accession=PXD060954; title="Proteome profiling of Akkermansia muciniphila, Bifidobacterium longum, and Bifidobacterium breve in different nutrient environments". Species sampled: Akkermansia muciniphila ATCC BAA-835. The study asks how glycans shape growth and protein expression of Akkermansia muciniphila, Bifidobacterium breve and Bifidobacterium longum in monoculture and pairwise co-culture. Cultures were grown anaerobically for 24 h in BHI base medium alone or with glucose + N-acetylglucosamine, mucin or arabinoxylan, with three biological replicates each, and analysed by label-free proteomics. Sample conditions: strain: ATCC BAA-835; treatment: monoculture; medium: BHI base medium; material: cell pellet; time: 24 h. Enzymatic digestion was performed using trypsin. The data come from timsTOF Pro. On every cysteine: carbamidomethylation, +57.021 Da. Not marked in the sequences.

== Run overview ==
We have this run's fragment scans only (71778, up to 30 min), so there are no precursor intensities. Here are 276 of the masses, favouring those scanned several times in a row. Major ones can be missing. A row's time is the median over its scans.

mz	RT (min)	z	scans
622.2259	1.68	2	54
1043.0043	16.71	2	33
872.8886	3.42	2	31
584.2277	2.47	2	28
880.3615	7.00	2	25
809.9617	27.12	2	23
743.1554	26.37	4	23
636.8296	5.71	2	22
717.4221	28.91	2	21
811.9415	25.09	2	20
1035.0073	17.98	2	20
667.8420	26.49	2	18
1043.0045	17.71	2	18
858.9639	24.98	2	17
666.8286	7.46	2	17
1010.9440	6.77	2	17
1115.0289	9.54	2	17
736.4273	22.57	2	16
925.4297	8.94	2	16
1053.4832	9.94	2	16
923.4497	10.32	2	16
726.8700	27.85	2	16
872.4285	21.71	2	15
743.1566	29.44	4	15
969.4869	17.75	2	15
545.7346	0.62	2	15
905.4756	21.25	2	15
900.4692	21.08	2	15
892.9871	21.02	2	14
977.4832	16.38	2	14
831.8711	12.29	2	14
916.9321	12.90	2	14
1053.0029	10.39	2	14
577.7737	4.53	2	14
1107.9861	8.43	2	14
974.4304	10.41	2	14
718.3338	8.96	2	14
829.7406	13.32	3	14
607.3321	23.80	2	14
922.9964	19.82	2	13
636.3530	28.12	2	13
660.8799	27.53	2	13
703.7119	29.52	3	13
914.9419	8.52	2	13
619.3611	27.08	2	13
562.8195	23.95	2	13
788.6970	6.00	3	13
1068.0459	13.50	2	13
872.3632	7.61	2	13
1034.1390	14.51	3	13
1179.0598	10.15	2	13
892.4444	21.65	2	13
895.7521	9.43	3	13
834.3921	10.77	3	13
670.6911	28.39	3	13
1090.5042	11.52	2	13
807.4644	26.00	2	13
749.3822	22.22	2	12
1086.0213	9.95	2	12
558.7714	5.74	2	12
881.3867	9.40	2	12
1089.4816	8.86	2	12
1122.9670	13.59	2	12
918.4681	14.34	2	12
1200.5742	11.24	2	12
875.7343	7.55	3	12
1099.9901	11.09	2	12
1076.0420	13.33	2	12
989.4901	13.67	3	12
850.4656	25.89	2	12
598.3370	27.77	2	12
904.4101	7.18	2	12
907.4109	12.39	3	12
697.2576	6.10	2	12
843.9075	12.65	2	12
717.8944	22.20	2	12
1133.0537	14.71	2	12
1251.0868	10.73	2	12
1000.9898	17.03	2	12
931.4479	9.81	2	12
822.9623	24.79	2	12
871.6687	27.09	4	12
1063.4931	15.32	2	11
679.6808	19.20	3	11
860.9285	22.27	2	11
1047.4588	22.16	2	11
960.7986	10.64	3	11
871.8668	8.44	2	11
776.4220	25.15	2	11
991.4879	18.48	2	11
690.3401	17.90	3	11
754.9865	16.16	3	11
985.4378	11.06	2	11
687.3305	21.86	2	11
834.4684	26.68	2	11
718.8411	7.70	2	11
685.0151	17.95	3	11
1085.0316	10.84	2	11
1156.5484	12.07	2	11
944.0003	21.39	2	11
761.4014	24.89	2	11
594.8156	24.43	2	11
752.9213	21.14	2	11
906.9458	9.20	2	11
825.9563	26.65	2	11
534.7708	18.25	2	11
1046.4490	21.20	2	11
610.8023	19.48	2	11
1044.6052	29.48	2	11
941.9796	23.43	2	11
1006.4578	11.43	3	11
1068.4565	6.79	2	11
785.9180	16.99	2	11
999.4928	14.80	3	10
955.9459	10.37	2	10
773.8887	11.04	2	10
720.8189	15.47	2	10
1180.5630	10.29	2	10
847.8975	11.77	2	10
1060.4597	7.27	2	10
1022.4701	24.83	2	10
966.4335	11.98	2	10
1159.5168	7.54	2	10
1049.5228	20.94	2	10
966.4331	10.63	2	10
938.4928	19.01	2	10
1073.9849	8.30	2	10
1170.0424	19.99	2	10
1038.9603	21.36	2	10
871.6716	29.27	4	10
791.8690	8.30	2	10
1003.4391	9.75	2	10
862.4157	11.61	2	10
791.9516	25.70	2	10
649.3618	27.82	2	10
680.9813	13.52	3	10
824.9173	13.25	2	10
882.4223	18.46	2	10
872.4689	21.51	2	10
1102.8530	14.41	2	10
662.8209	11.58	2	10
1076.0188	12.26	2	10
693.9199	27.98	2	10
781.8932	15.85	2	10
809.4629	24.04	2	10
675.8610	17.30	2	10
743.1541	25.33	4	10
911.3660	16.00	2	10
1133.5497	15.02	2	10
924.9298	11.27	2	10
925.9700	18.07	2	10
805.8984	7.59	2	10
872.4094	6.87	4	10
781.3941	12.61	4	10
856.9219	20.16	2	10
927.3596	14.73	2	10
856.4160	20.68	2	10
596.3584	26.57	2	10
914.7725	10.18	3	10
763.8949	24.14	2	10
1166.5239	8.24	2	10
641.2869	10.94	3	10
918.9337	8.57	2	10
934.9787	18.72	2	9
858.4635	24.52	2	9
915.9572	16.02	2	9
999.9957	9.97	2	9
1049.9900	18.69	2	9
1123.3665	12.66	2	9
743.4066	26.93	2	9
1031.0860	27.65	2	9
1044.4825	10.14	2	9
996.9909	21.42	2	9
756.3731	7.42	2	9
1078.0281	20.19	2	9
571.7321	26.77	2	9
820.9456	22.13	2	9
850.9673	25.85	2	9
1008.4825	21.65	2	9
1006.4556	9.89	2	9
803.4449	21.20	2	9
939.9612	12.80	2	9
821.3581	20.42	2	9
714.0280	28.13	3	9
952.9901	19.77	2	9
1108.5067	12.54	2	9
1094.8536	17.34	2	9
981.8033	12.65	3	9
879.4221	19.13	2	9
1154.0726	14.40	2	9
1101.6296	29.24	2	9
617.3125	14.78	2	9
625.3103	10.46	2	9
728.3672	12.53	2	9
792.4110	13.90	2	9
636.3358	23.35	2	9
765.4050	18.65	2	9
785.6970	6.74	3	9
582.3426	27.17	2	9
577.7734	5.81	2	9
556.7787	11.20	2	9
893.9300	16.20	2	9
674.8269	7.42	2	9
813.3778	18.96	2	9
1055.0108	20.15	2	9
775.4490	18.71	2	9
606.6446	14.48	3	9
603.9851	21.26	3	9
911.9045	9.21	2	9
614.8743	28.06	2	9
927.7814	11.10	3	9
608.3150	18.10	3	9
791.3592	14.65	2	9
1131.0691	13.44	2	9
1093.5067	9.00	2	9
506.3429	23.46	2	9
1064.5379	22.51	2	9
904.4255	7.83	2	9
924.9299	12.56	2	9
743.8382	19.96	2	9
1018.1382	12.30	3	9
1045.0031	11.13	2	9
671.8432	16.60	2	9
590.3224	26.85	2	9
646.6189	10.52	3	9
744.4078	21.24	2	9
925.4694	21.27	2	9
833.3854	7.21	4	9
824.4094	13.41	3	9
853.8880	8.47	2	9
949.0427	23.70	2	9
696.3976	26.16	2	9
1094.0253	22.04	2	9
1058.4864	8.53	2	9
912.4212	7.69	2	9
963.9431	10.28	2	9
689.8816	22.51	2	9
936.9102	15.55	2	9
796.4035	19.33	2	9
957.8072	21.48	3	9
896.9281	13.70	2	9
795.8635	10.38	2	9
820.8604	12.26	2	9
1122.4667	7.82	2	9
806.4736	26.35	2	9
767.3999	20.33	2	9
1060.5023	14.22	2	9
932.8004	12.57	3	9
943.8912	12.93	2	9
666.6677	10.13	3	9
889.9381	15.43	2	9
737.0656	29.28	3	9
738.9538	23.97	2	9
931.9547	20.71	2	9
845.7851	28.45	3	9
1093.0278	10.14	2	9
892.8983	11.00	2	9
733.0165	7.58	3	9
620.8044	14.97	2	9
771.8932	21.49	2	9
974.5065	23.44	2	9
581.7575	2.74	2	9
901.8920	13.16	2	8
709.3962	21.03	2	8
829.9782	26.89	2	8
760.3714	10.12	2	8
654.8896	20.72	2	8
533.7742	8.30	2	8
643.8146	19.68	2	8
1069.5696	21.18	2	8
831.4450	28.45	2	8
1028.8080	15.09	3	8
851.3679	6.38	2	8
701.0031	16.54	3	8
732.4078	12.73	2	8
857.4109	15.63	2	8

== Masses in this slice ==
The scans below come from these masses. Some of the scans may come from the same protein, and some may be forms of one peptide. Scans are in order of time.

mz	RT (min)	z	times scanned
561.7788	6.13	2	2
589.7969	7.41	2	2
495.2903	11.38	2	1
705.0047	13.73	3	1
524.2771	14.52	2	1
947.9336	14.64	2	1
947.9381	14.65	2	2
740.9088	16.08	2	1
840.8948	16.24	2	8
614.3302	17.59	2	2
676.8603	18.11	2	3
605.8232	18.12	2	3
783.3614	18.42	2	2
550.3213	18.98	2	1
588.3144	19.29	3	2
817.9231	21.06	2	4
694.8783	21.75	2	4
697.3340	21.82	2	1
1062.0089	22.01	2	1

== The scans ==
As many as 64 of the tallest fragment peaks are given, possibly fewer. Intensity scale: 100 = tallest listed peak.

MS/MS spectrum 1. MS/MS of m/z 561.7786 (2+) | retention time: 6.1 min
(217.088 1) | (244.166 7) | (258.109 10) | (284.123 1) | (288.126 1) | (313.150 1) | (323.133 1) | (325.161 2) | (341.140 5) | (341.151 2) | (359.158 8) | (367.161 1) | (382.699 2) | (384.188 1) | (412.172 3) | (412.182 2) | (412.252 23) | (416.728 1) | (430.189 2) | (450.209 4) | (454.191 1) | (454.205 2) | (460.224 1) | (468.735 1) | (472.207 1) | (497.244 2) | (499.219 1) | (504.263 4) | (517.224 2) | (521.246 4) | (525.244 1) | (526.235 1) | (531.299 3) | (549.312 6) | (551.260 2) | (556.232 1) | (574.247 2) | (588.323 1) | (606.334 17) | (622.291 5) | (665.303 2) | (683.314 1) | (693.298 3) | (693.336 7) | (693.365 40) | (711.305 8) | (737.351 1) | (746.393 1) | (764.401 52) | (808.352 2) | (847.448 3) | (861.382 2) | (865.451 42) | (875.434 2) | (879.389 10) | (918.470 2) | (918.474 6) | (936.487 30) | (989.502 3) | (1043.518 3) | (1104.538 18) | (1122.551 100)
Top hit: DAATASGHPAPK
Match probability: 0.99
Other possibilities: none in contention
Assignments: 244.166 (y2); 258.109 (b3); 341.151 (b4-H2O); 359.158 (b4); 382.699 (y8++); 412.182 (b5-H2O); 412.252 (y4); 430.189 (b5); 499.219 (b6-H2O); 504.263 (y11++); 517.224 (b6); 549.312 (y5); 556.232 (b7-H2O); 574.247 (b7); 606.334 (y6); 693.298 (b8-H2O); 693.365 (y7); 711.305 (b8); 746.393 (y8-H2O); 764.401 (y8); 808.352 (b9); 847.448 (y9-H2O); 861.382 (b10-H2O); 865.451 (y9); 879.389 (b10); 918.474 (y10-H2O); 936.487 (y10); 989.502 (y11-H2O); 1122.551 (prec)

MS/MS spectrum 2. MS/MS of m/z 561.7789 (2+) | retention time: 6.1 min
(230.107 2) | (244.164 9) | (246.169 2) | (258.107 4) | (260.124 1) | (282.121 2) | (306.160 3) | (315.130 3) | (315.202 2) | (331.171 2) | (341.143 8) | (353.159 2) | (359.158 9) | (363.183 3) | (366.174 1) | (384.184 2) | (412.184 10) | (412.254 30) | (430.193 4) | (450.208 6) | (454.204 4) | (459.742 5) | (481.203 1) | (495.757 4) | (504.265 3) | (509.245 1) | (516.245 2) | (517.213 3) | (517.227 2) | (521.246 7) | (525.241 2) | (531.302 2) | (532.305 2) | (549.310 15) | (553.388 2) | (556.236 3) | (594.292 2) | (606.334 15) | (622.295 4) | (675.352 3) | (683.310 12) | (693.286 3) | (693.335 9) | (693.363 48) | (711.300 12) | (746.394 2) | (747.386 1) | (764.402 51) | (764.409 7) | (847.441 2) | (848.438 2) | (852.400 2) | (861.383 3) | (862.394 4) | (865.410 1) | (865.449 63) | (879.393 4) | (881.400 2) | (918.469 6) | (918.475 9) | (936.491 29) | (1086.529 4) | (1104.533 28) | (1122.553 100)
The same precursor as scan 1 and at about the same time. Recurring here: scan 1's y4, y5, y6, y7, y8, y9, y10 and y11++.
Top hit: DAATASGHPAPK
Match probability: 0.99
Other possibilities: none in contention
Assignments: 244.164 (y2); 258.107 (b3); 260.124 (TAS internal); 282.121 (SGH internal); 315.202 (y3); 341.143 (b4-H2O); 359.158 (b4); 412.184 (b5-H2O); 412.254 (y4); 430.193 (b5); 459.742 (y10-H2O++); 495.757 (y11-NH3++); 504.265 (y11++); 517.227 (b6); 549.310 (y5); 556.236 (b7-H2O); 606.334 (y6); 675.352 (y7-H2O); 683.310 (a8); 693.286 (b8-H2O); 693.363 (y7); 711.300 (b8); 746.394 (y8-H2O); 764.402 (y8); 847.441 (y9-H2O); 861.383 (b10-H2O); 865.449 (y9); 879.393 (b10); 918.475 (y10-H2O); 936.491 (y10); 1122.553 (prec)

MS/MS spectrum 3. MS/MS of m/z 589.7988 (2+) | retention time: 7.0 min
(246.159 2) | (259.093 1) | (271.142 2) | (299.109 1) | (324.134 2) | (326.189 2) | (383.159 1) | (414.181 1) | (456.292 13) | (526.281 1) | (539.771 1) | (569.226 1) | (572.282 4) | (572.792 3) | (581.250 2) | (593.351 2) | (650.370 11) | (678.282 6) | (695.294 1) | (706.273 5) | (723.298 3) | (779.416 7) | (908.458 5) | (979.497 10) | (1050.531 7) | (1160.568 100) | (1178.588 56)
Top hit: QAAEEGHPLAR
Match probability: 0.99
Other possibilities: none in contention
Assignments: 246.159 (y2); 271.142 (b3); 383.159 (b4-NH3); 456.292 (y4); 569.226 (b6-NH3); 593.351 (y5); 650.370 (y6); 706.273 (b7-NH3); 723.298 (b7); 779.416 (y7); 908.458 (y8); 979.497 (y9); 1050.531 (y10); 1178.588 (prec)

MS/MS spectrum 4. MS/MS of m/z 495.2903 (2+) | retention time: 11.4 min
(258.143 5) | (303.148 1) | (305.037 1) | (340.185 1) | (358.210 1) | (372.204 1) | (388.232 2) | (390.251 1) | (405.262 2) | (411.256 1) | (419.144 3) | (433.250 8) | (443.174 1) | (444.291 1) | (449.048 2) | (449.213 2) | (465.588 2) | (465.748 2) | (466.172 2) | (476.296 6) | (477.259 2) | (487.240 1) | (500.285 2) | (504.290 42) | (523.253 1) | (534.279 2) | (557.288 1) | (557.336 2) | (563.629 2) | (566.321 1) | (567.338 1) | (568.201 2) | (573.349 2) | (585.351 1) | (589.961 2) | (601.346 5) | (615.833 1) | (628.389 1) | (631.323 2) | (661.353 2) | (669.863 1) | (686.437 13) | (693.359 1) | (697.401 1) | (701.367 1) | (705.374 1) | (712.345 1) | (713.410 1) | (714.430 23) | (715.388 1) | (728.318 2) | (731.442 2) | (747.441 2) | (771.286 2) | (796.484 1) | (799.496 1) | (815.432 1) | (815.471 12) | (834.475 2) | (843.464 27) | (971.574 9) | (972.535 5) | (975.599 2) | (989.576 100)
Top hit: RYLAPLEK
Match probability: 0.95
Other possibilities: none in contention
Assignments: 258.143 (y2-H2O); 303.148 (b2-NH3); 340.185 (PLE internal); 405.262 (a3); 433.250 (b3); 476.296 (a4); 504.290 (b4); 557.336 (y5); 573.349 (a5); 601.346 (b5); 686.437 (a6); 697.401 (b6-NH3); 714.430 (b6); 815.471 (y7-H2O); 843.464 (b7); 989.576 (prec)

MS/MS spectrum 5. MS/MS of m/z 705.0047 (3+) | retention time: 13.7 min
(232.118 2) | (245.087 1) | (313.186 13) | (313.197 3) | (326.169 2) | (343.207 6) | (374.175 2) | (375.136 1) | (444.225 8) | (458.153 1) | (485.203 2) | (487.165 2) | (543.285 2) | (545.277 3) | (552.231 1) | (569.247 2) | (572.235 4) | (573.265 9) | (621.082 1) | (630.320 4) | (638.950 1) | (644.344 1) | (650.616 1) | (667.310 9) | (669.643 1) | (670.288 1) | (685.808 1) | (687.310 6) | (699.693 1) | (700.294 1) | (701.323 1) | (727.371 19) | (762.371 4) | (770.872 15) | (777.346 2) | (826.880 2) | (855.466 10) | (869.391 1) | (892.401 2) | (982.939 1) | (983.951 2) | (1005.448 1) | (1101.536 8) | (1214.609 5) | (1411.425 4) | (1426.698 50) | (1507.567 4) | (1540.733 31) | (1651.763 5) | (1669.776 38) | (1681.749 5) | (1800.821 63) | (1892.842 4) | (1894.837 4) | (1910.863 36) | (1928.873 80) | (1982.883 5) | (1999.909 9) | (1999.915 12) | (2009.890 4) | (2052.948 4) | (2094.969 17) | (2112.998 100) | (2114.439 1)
Top hit: LAQMENPDLMDKPSAEPAR
Match probability: 0.99
Other possibilities: none in contention
Assignments: 313.186 (b3); 326.169 (PDL internal); 343.207 (y3); 444.225 (b4); 543.285 (y5); 545.277 (a5); 572.235 (PDLMD internal); 573.265 (b5); 630.320 (y6); 667.310 (y18+++); 670.288 (b6-NH3); 687.310 (b6); 727.371 (y7); 770.872 (y14++); 777.346 (b14-NH3++); 826.880 (y15-NH3++); 855.466 (y8); 892.401 (y16-NH3++); 1101.536 (y10); 1214.609 (y11); 1426.698 (y13); 1540.733 (y14); 1651.763 (y15-H2O); 1669.776 (y15); 1800.821 (y16); 1910.863 (y17-H2O); 1928.873 (y17); 1982.883 (y18-NH3); 1999.915 (y18); 2112.998 (prec)

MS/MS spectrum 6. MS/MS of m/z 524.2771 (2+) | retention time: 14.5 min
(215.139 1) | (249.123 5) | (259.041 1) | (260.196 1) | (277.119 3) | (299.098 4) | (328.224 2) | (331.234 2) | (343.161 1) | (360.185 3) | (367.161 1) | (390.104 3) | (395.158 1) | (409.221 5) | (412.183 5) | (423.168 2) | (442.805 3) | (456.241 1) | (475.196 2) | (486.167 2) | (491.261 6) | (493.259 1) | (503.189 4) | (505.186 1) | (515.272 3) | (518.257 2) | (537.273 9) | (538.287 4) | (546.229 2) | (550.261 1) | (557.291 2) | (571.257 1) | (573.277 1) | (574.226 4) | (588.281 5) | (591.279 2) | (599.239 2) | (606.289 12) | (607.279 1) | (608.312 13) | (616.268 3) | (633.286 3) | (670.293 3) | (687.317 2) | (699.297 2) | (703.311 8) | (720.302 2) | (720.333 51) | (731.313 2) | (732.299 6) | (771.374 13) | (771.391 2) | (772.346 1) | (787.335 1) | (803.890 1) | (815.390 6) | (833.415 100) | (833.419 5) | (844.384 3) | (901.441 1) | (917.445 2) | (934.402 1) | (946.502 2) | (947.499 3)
Top hit: TLLNDCLAK
Match probability: 0.99
Other possibilities: none in contention
Assignments: 215.139 (b2); 328.224 (b3); 331.234 (y3); 343.161 (LND internal); 390.104 (NDC internal); 456.241 (LLND internal); 491.261 (y4); 503.189 (LNDC internal); 515.272 (prec-H2O++); 557.291 (b5); 588.281 (y5-H2O); 606.289 (y5); 703.311 (y6-NH3); 720.333 (y6); 833.419 (y7); 901.441 (b8); 946.502 (y8)
Probably mixed in: EFYAQFSR/2 at m/z 524.25, with 277.119 (b2); 409.221 (y3); 537.273 (y4); 608.312 (y5); 771.374 (y6)

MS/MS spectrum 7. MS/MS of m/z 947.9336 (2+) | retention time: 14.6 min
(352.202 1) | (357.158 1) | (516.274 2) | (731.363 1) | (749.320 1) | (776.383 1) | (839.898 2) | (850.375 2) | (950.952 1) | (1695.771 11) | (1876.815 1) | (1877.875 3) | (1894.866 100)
Top hit: AQPMQPEHAEWLAACR
Match probability: 0.60
Other possibilities: none in contention
Assignments: 776.383 (y6); 1695.771 (y14); 1894.866 (prec)

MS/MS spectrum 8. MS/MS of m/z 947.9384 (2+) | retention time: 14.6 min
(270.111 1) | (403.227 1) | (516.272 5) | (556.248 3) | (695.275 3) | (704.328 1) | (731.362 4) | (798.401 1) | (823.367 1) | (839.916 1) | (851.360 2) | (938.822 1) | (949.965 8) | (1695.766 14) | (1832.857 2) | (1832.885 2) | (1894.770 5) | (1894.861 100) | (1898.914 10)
Top hit: AQPMQPEHAEWLAACR
Match probability: 0.60
Other possibilities: none in contention
Assignments: 556.248 (b5); 1695.766 (y14); 1894.861 (prec)

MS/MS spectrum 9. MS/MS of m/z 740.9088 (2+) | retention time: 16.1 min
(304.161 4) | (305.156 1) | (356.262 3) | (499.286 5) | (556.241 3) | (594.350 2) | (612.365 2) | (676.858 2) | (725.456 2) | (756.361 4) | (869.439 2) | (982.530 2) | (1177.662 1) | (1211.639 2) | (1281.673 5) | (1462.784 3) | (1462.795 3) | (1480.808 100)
Top hit: KAALDLLSLHDER
Match probability: 0.99
Other possibilities: none in contention
Assignments: 304.161 (y2); 499.286 (b5); 556.241 (y4); 594.350 (b6-H2O); 612.365 (b6); 676.858 (y12++); 725.456 (b7); 756.361 (y6); 869.439 (y7); 982.530 (y8); 1177.662 (b11); 1281.673 (y11); 1480.808 (prec)

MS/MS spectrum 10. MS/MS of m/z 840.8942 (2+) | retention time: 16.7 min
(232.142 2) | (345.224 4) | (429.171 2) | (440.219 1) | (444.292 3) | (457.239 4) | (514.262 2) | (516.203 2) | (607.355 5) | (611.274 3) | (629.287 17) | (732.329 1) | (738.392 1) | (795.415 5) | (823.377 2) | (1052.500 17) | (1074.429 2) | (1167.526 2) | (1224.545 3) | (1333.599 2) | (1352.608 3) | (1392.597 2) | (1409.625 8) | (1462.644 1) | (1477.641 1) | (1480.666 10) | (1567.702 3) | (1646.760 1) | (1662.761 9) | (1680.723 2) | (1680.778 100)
Top hit: LSAGQGDPCGMYVLGR
Match probability: 0.99
Other possibilities: none in contention
Assignments: 232.142 (y2); 345.224 (y3); 440.219 (b5-NH3); 444.292 (y4); 457.239 (b5); 514.262 (b6); 607.355 (y5); 611.274 (b7-H2O); 629.287 (b7); 732.329 (y14-NH3++); 738.392 (y6); 795.415 (y7); 1052.500 (y9); 1074.429 (b11); 1167.526 (y10); 1224.545 (y11); 1352.608 (y12); 1392.597 (y13-NH3); 1409.625 (y13); 1462.644 (y14-H2O); 1480.666 (y14); 1567.702 (y15); 1680.778 (prec)

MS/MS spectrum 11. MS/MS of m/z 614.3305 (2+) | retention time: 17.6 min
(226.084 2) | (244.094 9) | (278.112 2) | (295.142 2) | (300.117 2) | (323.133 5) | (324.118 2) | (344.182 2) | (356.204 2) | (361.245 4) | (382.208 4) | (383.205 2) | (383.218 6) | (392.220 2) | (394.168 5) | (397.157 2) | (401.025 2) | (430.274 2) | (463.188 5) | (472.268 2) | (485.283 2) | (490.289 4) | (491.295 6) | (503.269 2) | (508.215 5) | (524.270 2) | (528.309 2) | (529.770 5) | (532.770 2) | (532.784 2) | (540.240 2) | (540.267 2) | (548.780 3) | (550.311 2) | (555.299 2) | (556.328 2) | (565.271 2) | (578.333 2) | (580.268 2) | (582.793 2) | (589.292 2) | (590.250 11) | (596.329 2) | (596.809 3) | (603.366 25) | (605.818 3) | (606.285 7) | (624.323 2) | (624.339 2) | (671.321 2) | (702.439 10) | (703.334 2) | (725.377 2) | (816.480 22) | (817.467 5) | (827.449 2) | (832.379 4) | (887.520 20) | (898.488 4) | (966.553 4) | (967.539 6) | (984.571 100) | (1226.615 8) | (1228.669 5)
Top hit: ENPANVIETLK
Match probability: 0.99
Other possibilities: none in contention
Assignments: 226.084 (b2-H2O); 244.094 (b2); 323.133 (b3-H2O); 324.118 (b3-NH3); 344.182 (IET internal); 361.245 (y3); 382.208 (PANV internal); 394.168 (b4-H2O); 490.289 (y4); 508.215 (b5-H2O); 603.366 (y5); 605.818 (prec-NH3++); 624.339 (PANVIE internal); 702.439 (y6); 816.480 (y7); 887.520 (y8); 966.553 (y9-H2O); 967.539 (y9-NH3); 984.571 (y9)

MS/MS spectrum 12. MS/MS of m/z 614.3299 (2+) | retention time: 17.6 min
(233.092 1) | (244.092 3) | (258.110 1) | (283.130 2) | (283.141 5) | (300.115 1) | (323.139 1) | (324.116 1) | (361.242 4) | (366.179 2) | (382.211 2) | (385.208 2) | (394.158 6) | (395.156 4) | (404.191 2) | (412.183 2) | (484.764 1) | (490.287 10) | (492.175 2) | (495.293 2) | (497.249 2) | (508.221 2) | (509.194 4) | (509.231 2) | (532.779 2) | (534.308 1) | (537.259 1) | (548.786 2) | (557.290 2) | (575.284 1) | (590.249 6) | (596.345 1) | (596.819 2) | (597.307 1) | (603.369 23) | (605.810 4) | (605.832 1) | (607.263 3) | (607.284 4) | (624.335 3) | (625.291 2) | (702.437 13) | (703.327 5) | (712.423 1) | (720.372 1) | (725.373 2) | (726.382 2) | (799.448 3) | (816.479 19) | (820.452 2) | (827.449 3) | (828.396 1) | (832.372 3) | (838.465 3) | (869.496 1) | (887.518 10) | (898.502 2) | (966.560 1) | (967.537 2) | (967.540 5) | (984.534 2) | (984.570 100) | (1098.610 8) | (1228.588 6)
The same precursor as scan 11 and at about the same time. The peaks in common include scan 11's b2, y3, y4, y5, y6, y7, y8 and y9.
Top hit: ENPANVIETLK
Match probability: 0.99
Other possibilities: none in contention
Assignments: 244.092 (b2); 283.141 (NPA internal); 324.116 (b3-NH3); 361.242 (y3); 395.156 (b4-NH3); 412.183 (b4); 490.287 (y4); 495.293 (PANVI internal); 509.194 (b5-NH3); 603.369 (y5); 607.284 (b6-H2O); 624.335 (PANVIE internal); 625.291 (b6); 702.437 (y6); 720.372 (b7-H2O); 799.448 (y7-NH3); 816.479 (y7); 887.518 (y8); 966.560 (y9-H2O); 967.540 (y9-NH3); 984.570 (y9); 1098.610 (y10)

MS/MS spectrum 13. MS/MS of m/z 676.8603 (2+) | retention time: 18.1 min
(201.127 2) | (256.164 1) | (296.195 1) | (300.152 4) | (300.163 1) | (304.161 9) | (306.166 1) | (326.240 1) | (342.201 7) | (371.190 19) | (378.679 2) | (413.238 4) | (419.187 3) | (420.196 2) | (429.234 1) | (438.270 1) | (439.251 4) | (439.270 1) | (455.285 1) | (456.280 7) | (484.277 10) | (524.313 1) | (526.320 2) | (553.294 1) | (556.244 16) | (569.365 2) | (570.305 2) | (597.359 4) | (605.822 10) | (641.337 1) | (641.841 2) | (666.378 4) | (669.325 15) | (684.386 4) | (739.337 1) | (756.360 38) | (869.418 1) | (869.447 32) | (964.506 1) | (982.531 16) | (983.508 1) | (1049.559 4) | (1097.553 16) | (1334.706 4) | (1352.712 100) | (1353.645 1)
Compared with scan 9, the neutral mass is about 128.10 Da lighter. Shared peaks include that scan's y2, y4, y6, y7 and y8. Shifted by that mass: scan 9's b5 to 371.190 (b4 here), b6 to 484.277 (b5 here), b7 to 597.359 (b6 here), b11 to 1049.559 (b10 here).
Top hit: AALDLLSLHDER
Match probability: 0.99
Other possibilities: none in contention
Assignments: 256.164 (b3); 300.152 (ALD internal); 304.161 (y2); 342.201 (LDL internal); 371.190 (b4); 378.679 (y6++); 413.238 (ALDL internal); 419.187 (y3); 429.234 (DLLS internal); 455.285 (LDLL internal); 456.280 (a5); 484.277 (b5); 556.244 (y4); 569.365 (a6); 597.359 (b6); 605.822 (y10++); 641.337 (y11++); 666.378 (b7-H2O); 669.325 (y5); 684.386 (b7); 739.337 (y6-NH3); 756.360 (y6); 869.447 (y7); 964.506 (y8-H2O); 982.531 (y8); 1049.559 (b10); 1097.553 (y9); 1352.712 (prec)

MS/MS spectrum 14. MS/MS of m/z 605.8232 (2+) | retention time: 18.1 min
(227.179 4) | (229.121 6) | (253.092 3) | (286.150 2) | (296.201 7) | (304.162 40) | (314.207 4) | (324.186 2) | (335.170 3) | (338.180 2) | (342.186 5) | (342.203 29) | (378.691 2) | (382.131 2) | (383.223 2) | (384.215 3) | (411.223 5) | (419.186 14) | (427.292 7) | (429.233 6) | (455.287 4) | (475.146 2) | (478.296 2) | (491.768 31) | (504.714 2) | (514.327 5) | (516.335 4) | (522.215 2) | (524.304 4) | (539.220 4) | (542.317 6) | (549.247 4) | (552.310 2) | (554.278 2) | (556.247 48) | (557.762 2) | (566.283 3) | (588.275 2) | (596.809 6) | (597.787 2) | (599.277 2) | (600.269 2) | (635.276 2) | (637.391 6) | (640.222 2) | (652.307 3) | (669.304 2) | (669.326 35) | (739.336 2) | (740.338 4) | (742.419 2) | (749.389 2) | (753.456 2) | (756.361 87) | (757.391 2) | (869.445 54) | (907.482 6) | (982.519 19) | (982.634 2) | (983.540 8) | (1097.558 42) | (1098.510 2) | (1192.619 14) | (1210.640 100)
Against scan 13, the neutral mass is about 142.07 Da lighter. The peaks in common include that scan's y2, y3, y4, y5, y6, y7, y8 and y9. Moved by the same mass: that scan's b4 to 229.121 (b2 here), b5 to 342.203 (b3 here), b6 to 455.287 (b4 here), b7 to 542.317 (b5 here), b10 to 907.482 (b8 here).
Top hit: LDLLSLHDER
Match probability: 0.99
Other possibilities: none in contention
Assignments: 229.121 (b2); 253.092 (HD internal); 286.150 (y2-H2O); 304.162 (y2); 314.207 (a3); 324.186 (b3-H2O); 335.170 (y5++); 338.180 (SLH internal); 342.203 (b3); 378.691 (y6++); 419.186 (y3); 427.292 (a4); 429.233 (DLLS internal); 455.287 (b4); 491.768 (y8++); 524.304 (b5-H2O); 539.220 (y4-NH3); 542.317 (b5); 556.247 (y4); 596.809 (prec-H2O++); 637.391 (b6-H2O); 652.307 (y5-NH3); 669.326 (y5); 739.336 (y6-NH3); 756.361 (y6); 869.445 (y7); 907.482 (b8); 982.519 (y8); 1097.558 (y9); 1210.640 (prec)

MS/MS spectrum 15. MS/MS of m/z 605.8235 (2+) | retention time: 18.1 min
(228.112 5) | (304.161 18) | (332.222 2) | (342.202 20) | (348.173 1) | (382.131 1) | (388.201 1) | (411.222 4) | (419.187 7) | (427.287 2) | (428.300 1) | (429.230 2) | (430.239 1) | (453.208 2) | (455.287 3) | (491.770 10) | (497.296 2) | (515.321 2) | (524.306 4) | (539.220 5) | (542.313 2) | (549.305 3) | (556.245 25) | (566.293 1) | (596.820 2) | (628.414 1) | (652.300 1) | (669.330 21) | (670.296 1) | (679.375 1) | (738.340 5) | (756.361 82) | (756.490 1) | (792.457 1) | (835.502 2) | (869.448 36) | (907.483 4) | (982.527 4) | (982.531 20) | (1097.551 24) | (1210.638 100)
The same precursor as scan 14 and at about the same time. Shared peaks include that scan's y3, y4, y5, y6, y7, y8, y8++ and y9.
Top hit: LDLLSLHDER
Match probability: 0.99
Other possibilities: none in contention
Assignments: 304.161 (y2); 342.202 (b3); 419.187 (y3); 427.287 (a4); 429.230 (DLLS internal); 453.208 (SLHD internal); 455.287 (b4); 491.770 (y8++); 524.306 (b5-H2O); 539.220 (y4-NH3); 542.313 (b5); 556.245 (y4); 596.820 (prec-H2O++); 652.300 (y5-NH3); 669.330 (y5); 738.340 (y6-H2O); 756.361 (y6); 792.457 (b7); 869.448 (y7); 907.483 (b8); 982.531 (y8); 1097.551 (y9); 1210.638 (prec)

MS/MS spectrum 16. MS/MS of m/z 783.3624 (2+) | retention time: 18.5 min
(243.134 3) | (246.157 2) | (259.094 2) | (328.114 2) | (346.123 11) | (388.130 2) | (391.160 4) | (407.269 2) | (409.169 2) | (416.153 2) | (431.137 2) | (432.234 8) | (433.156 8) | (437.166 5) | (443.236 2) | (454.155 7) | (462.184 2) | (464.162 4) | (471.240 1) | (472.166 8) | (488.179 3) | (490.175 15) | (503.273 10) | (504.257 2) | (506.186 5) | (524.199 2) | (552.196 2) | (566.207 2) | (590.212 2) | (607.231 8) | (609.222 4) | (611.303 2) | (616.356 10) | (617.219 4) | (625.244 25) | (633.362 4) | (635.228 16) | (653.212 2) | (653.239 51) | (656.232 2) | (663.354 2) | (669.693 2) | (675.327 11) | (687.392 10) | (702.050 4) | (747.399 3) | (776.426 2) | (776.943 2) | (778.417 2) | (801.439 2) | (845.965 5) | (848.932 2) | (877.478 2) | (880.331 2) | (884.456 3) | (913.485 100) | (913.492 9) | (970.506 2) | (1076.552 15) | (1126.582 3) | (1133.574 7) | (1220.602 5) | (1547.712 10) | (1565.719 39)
Top hit: SEESGYPEALAWAR
Match probability: 0.99
Other possibilities: none in contention
Assignments: 246.157 (y2); 259.094 (EE internal); 328.114 (b3-H2O); 346.123 (b3); 432.234 (y3); 433.156 (b4); 437.166 (ESGY internal); 462.184 (a5); 472.166 (b5-H2O); 490.175 (b5); 503.273 (y4); 616.356 (y5); 625.244 (a6); 635.228 (b6-H2O); 653.239 (b6); 675.327 (y12++); 687.392 (y6); 913.492 (y8); 1076.552 (y9); 1133.574 (y10); 1220.602 (y11); 1565.719 (prec)
Probably mixed in: ELVEQGHTLLVIEHNPEFIK/3 at m/z 782.42, with 243.134 (b2); 471.240 (b4); 633.362 (y5); 747.399 (y6); 884.456 (y7); 1126.582 (y9)

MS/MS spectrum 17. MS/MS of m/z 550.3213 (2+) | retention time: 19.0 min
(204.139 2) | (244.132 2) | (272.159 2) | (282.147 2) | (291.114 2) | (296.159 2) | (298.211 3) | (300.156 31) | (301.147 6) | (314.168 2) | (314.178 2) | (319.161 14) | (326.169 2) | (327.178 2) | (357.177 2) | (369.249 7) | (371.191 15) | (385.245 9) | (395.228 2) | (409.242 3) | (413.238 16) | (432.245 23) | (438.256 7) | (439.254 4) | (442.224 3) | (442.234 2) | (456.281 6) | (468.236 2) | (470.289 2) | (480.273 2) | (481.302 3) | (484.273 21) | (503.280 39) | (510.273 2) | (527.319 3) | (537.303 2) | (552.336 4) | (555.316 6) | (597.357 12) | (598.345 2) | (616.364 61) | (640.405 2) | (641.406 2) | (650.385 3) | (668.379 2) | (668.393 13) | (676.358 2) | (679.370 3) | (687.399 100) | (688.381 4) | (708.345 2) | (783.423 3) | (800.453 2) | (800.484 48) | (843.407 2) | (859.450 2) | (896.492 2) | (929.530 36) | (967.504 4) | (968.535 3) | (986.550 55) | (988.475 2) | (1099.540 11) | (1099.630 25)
Top hit: IGELALALDGK
Match probability: 0.99
Other possibilities: none in contention
Assignments: 272.159 (a3); 282.147 (b3-H2O); 296.159 (ELA-H2O internal); 298.211 (LAL internal); 300.156 (b3); 301.147 (y3-H2O); 314.168 (ELA internal); 319.161 (y3); 357.177 (ALDG internal); 369.249 (LALA internal); 371.191 (GELA internal); 385.245 (a4); 395.228 (b4-H2O); 413.238 (b4); 432.245 (y4); 456.281 (a5); 484.273 (b5); 503.280 (y5); 597.357 (b6); 598.345 (y6-H2O); 616.364 (y6); 650.385 (b7-H2O); 668.393 (b7); 687.399 (y7); 800.484 (y8); 896.492 (b9); 929.530 (y9); 968.535 (y10-H2O); 986.550 (y10); 1099.630 (prec)

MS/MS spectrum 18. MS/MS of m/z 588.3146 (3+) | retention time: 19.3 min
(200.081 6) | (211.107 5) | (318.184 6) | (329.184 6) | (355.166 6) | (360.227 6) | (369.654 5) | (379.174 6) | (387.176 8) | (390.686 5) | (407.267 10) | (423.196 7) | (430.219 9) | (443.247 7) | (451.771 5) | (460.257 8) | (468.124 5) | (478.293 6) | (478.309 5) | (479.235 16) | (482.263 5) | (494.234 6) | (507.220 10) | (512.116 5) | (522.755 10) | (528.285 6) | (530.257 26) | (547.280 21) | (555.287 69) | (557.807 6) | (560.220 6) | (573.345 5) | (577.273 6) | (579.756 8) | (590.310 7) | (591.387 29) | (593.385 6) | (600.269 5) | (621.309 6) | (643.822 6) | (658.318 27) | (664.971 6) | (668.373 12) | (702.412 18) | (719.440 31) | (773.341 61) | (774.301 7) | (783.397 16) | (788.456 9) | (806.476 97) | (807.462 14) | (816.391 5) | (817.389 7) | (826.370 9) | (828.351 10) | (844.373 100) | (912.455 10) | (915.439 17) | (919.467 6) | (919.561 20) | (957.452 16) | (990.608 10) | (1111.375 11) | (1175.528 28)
Top hit: KAASGDQDALSQLAFIK
Match probability: 0.99
Other possibilities: none in contention
Assignments: 329.184 (LSQ internal); 360.227 (y6++); 387.176 (b8++); 407.267 (y3); 451.771 (y8-NH3++); 460.257 (QLAF internal); 478.309 (y4); 479.235 (b10++); 522.755 (b11++); 530.257 (b6); 591.387 (y5); 658.318 (b7); 702.412 (y6-NH3); 719.440 (y6); 773.341 (b8); 788.456 (y7-H2O); 806.476 (y7); 816.391 (a9); 826.370 (b9-H2O); 844.373 (b9); 919.561 (y8); 957.452 (b10); 990.608 (y9)

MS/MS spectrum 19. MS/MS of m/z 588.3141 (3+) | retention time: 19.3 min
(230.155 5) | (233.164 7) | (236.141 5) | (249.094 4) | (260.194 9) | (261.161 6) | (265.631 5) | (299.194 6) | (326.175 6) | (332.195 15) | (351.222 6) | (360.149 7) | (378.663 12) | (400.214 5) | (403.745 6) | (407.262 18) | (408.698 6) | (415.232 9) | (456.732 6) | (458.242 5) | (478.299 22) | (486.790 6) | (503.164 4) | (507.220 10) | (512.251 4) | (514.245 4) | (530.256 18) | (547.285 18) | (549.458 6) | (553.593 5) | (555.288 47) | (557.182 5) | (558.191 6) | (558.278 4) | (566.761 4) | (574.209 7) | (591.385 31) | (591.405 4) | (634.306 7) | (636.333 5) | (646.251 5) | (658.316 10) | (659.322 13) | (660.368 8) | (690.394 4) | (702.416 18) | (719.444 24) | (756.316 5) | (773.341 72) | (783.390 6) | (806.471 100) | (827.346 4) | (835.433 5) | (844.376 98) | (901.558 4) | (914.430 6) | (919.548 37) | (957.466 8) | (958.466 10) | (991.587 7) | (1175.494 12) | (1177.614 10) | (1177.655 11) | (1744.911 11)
Same precursor as scan 18 and at about the same time. Recurring here: that scan's b9, b10, y3, y4, y5, y6, y7 and y8.
Top hit: KAASGDQDALSQLAFIK
Match probability: 0.99
Other possibilities: none in contention
Assignments: 233.164 (FI-CO internal); 260.194 (y2); 261.161 (FI internal); 265.631 (b6++); 332.195 (LAF internal); 378.663 (b8-NH3++); 403.745 (y7++); 407.262 (y3); 415.232 (b5); 478.299 (y4); 486.790 (y9-H2O++); 512.251 (b6-H2O); 514.245 (b11-NH3++); 530.256 (b6); 591.385 (y5); 634.306 (b13-H2O++); 658.316 (b7); 702.416 (y6-NH3); 719.444 (y6); 756.316 (b8-NH3); 773.341 (b8); 806.471 (y7); 827.346 (b9-NH3); 844.376 (b9); 901.558 (y8-H2O); 919.548 (y8); 957.466 (b10); 958.466 (b10 isotope)

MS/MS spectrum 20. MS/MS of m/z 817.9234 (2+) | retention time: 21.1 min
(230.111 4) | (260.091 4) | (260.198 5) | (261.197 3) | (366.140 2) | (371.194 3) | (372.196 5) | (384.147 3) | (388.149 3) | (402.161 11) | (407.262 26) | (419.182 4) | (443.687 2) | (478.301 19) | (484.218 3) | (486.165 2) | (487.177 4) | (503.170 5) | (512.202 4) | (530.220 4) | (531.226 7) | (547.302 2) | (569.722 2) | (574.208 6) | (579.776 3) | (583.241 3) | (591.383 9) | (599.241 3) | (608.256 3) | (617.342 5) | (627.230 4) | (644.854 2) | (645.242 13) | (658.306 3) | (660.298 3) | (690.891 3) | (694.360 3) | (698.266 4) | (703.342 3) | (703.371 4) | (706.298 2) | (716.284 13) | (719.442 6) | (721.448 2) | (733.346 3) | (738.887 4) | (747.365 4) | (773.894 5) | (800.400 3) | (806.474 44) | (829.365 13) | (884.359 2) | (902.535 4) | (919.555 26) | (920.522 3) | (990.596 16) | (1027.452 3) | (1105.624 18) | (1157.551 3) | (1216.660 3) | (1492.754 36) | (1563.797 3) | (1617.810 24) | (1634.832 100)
Relative to scan 19, the neutral mass is about 128.09 Da lighter. The peaks in common include that scan's y2, y3, y4, y5, y6, y7 and y8. Shifted by that mass: that scan's b6 to 402.161 (b5 here), b7 to 530.220 (b6 here), b8 to 645.242 (b7 here), b9 to 716.284 (b8 here), b10 to 829.365 (b9 here).
Top hit: AASGDQDALSQLAFIK
Match probability: 0.99
Other possibilities: none in contention
Assignments: 230.111 (b3); 260.198 (y2); 384.147 (b5-H2O); 402.161 (b5); 407.262 (y3); 478.301 (y4); 512.202 (b6-H2O); 530.220 (b6); 591.383 (y5); 617.342 (y11++); 627.230 (b7-H2O); 645.242 (b7); 694.360 (y13-H2O++); 698.266 (b8-H2O); 703.371 (y13++); 716.284 (b8); 719.442 (y6); 773.894 (y15-NH3++); 806.474 (y7); 829.365 (b9); 902.535 (y8-NH3); 919.555 (y8); 990.596 (y9); 1105.624 (y10); 1157.551 (b12); 1216.660 (y11-NH3); 1492.754 (y14); 1563.797 (y15); 1634.832 (prec)

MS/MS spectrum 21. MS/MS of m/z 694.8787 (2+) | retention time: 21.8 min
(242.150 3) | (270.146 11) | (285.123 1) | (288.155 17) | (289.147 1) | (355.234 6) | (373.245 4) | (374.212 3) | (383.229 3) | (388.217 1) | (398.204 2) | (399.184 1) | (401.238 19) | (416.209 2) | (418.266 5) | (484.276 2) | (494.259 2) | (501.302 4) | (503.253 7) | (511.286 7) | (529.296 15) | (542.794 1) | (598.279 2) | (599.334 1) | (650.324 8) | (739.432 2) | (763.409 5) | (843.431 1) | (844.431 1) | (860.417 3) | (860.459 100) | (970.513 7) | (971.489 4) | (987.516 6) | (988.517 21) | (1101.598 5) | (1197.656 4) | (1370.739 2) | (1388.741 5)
Top hit: SSLLQPLFEQAR
Match probability: 0.99
Other possibilities: none in contention
Assignments: 242.150 (LQ internal); 270.146 (b3-H2O); 288.155 (b3); 355.234 (LLQ internal); 373.245 (a4); 374.212 (y3); 383.229 (b4-H2O); 401.238 (b4); 501.302 (a5); 503.253 (y4); 511.286 (b5-H2O); 529.296 (b5); 542.794 (y9-NH3++); 599.334 (y10-NH3++); 650.324 (y5); 739.432 (b7); 763.409 (y6); 843.431 (y7-NH3); 860.459 (y7); 970.513 (y8-H2O); 971.489 (y8-NH3); 988.517 (y8); 1101.598 (y9); 1197.656 (y10-NH3); 1388.741 (prec)

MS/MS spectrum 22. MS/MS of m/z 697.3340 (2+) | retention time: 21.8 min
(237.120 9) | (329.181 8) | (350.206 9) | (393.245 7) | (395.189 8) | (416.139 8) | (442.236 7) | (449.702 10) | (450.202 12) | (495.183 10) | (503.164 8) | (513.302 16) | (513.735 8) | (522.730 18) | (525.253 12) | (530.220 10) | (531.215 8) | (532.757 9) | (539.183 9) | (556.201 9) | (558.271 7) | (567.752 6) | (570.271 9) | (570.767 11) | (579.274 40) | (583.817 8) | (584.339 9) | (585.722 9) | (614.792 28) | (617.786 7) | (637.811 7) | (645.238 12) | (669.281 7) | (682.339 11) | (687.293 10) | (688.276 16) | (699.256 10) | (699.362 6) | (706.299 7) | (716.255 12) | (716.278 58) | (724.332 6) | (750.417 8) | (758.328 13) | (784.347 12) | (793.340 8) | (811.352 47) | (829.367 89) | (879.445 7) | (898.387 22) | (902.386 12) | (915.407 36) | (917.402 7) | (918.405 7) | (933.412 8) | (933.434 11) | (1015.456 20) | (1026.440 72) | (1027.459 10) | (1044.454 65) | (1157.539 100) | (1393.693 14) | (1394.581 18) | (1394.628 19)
Against scan 20, this peptide measures about 241.18 Da lighter. Recurring here: scan 20's b6, b7, b8, b9 and b12. Moved by the same mass: scan 20's y4 to 237.120 (y2 here), y5 to 350.206 (y3 here).
Top hit: AASGDQDALSQLAF
Match probability: 0.90
Other possibilities: none in contention
Assignments: 237.120 (y2); 329.181 (LSQ internal); 350.206 (y3); 416.139 (GDQD internal); 530.220 (b6); 645.238 (b7); 699.256 (b8-NH3); 716.278 (b8); 811.352 (b9-H2O); 829.367 (b9); 898.387 (b10-H2O); 1026.440 (b11-H2O); 1044.454 (b11); 1157.539 (b12)

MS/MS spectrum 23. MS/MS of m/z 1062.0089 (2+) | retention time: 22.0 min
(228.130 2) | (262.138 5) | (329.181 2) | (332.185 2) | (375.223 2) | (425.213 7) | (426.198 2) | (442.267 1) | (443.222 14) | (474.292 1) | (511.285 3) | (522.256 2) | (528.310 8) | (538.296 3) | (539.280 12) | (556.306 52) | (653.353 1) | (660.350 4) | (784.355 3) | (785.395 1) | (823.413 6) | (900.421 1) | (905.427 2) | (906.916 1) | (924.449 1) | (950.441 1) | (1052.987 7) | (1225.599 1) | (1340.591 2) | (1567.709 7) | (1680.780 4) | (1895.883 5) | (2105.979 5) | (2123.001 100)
Top hit: NLSQLPMDGGWTYGEVLDK
Match probability: 0.99
Other possibilities: none in contention
Assignments: 228.130 (b2); 262.138 (y2); 329.181 (LSQ internal); 375.223 (y3); 425.213 (b4-H2O); 426.198 (b4-NH3); 443.222 (b4); 474.292 (y4); 528.310 (a5); 538.296 (b5-H2O); 539.280 (b5-NH3); 556.306 (b5); 653.353 (b6); 660.350 (y6); 784.355 (y14++); 823.413 (y7); 924.449 (y8); 1052.987 (prec-H2O++); 1567.709 (y14); 1680.780 (y15); 1895.883 (y17); 2123.001 (prec)

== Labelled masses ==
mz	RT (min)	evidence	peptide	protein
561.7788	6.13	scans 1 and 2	DAATASGHPAPK	Sel1 domain protein repeat-containing protein (B2UPU2)
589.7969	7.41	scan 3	QAAEEGHPLAR	Sel1 domain protein repeat-containing protein (B2UPU2)
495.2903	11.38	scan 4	RYLAPLEK	Sel1 domain protein repeat-containing protein (B2UPU2)
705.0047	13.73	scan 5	LAQMENPDLMDKPSAEPAR	Sel1 domain protein repeat-containing protein (B2UPU2)
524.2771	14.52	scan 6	TLLNDCLAK	Sel1 domain protein repeat-containing protein (B2UPU2)
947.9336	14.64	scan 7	AQPMQPEHAEWLAACR (uncertain)	Sel1 domain protein repeat-containing protein (B2UPU2), if the peptide is right
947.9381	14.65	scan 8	AQPMQPEHAEWLAACR (uncertain)	Sel1 domain protein repeat-containing protein (B2UPU2), if the peptide is right
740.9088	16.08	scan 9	KAALDLLSLHDER	Sel1 domain protein repeat-containing protein (B2UPU2)
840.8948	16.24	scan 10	LSAGQGDPCGMYVLGR	Sel1 domain protein repeat-containing protein (B2UPU2)
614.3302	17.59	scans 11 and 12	ENPANVIETLK	Sel1 domain protein repeat-containing protein (B2UPU2)
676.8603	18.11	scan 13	AALDLLSLHDER	Sel1 domain protein repeat-containing protein (B2UPU2)
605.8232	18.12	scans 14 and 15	LDLLSLHDER	Sel1 domain protein repeat-containing protein (B2UPU2)
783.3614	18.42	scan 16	SEESGYPEALAWAR	Sel1 domain protein repeat-containing protein (B2UPU2)
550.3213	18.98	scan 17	IGELALALDGK	Sel1 domain protein repeat-containing protein (B2UPU2)
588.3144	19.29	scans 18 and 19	KAASGDQDALSQLAFIK	Sel1 domain protein repeat-containing protein (B2UPU2)
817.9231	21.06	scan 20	AASGDQDALSQLAFIK	Sel1 domain protein repeat-containing protein (B2UPU2)
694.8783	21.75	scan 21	SSLLQPLFEQAR	Sel1 domain protein repeat-containing protein (B2UPU2)
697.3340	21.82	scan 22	AASGDQDALSQLAF	Sel1 domain protein repeat-containing protein (B2UPU2)
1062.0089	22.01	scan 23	NLSQLPMDGGWTYGEVLDK	Sel1 domain protein repeat-containing protein (B2UPU2)

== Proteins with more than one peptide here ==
- Scans 1, 2, 3, 4, 5, 6, 9, 10, 11, 12, 13, 14, 15, 16, 17, 18, 19, 20, 21, 22 and 23: 17 peptides of Sel1 domain protein repeat-containing protein (Amuc_2163, B2UPU2). These scans cover residues 40-58, 99-110, 167-191, 197-207, 221-231, 304-315, 343-355, 430-440, 443-470 and 523-552 of its 920 residues. Scans 7 and 8 may belong here too.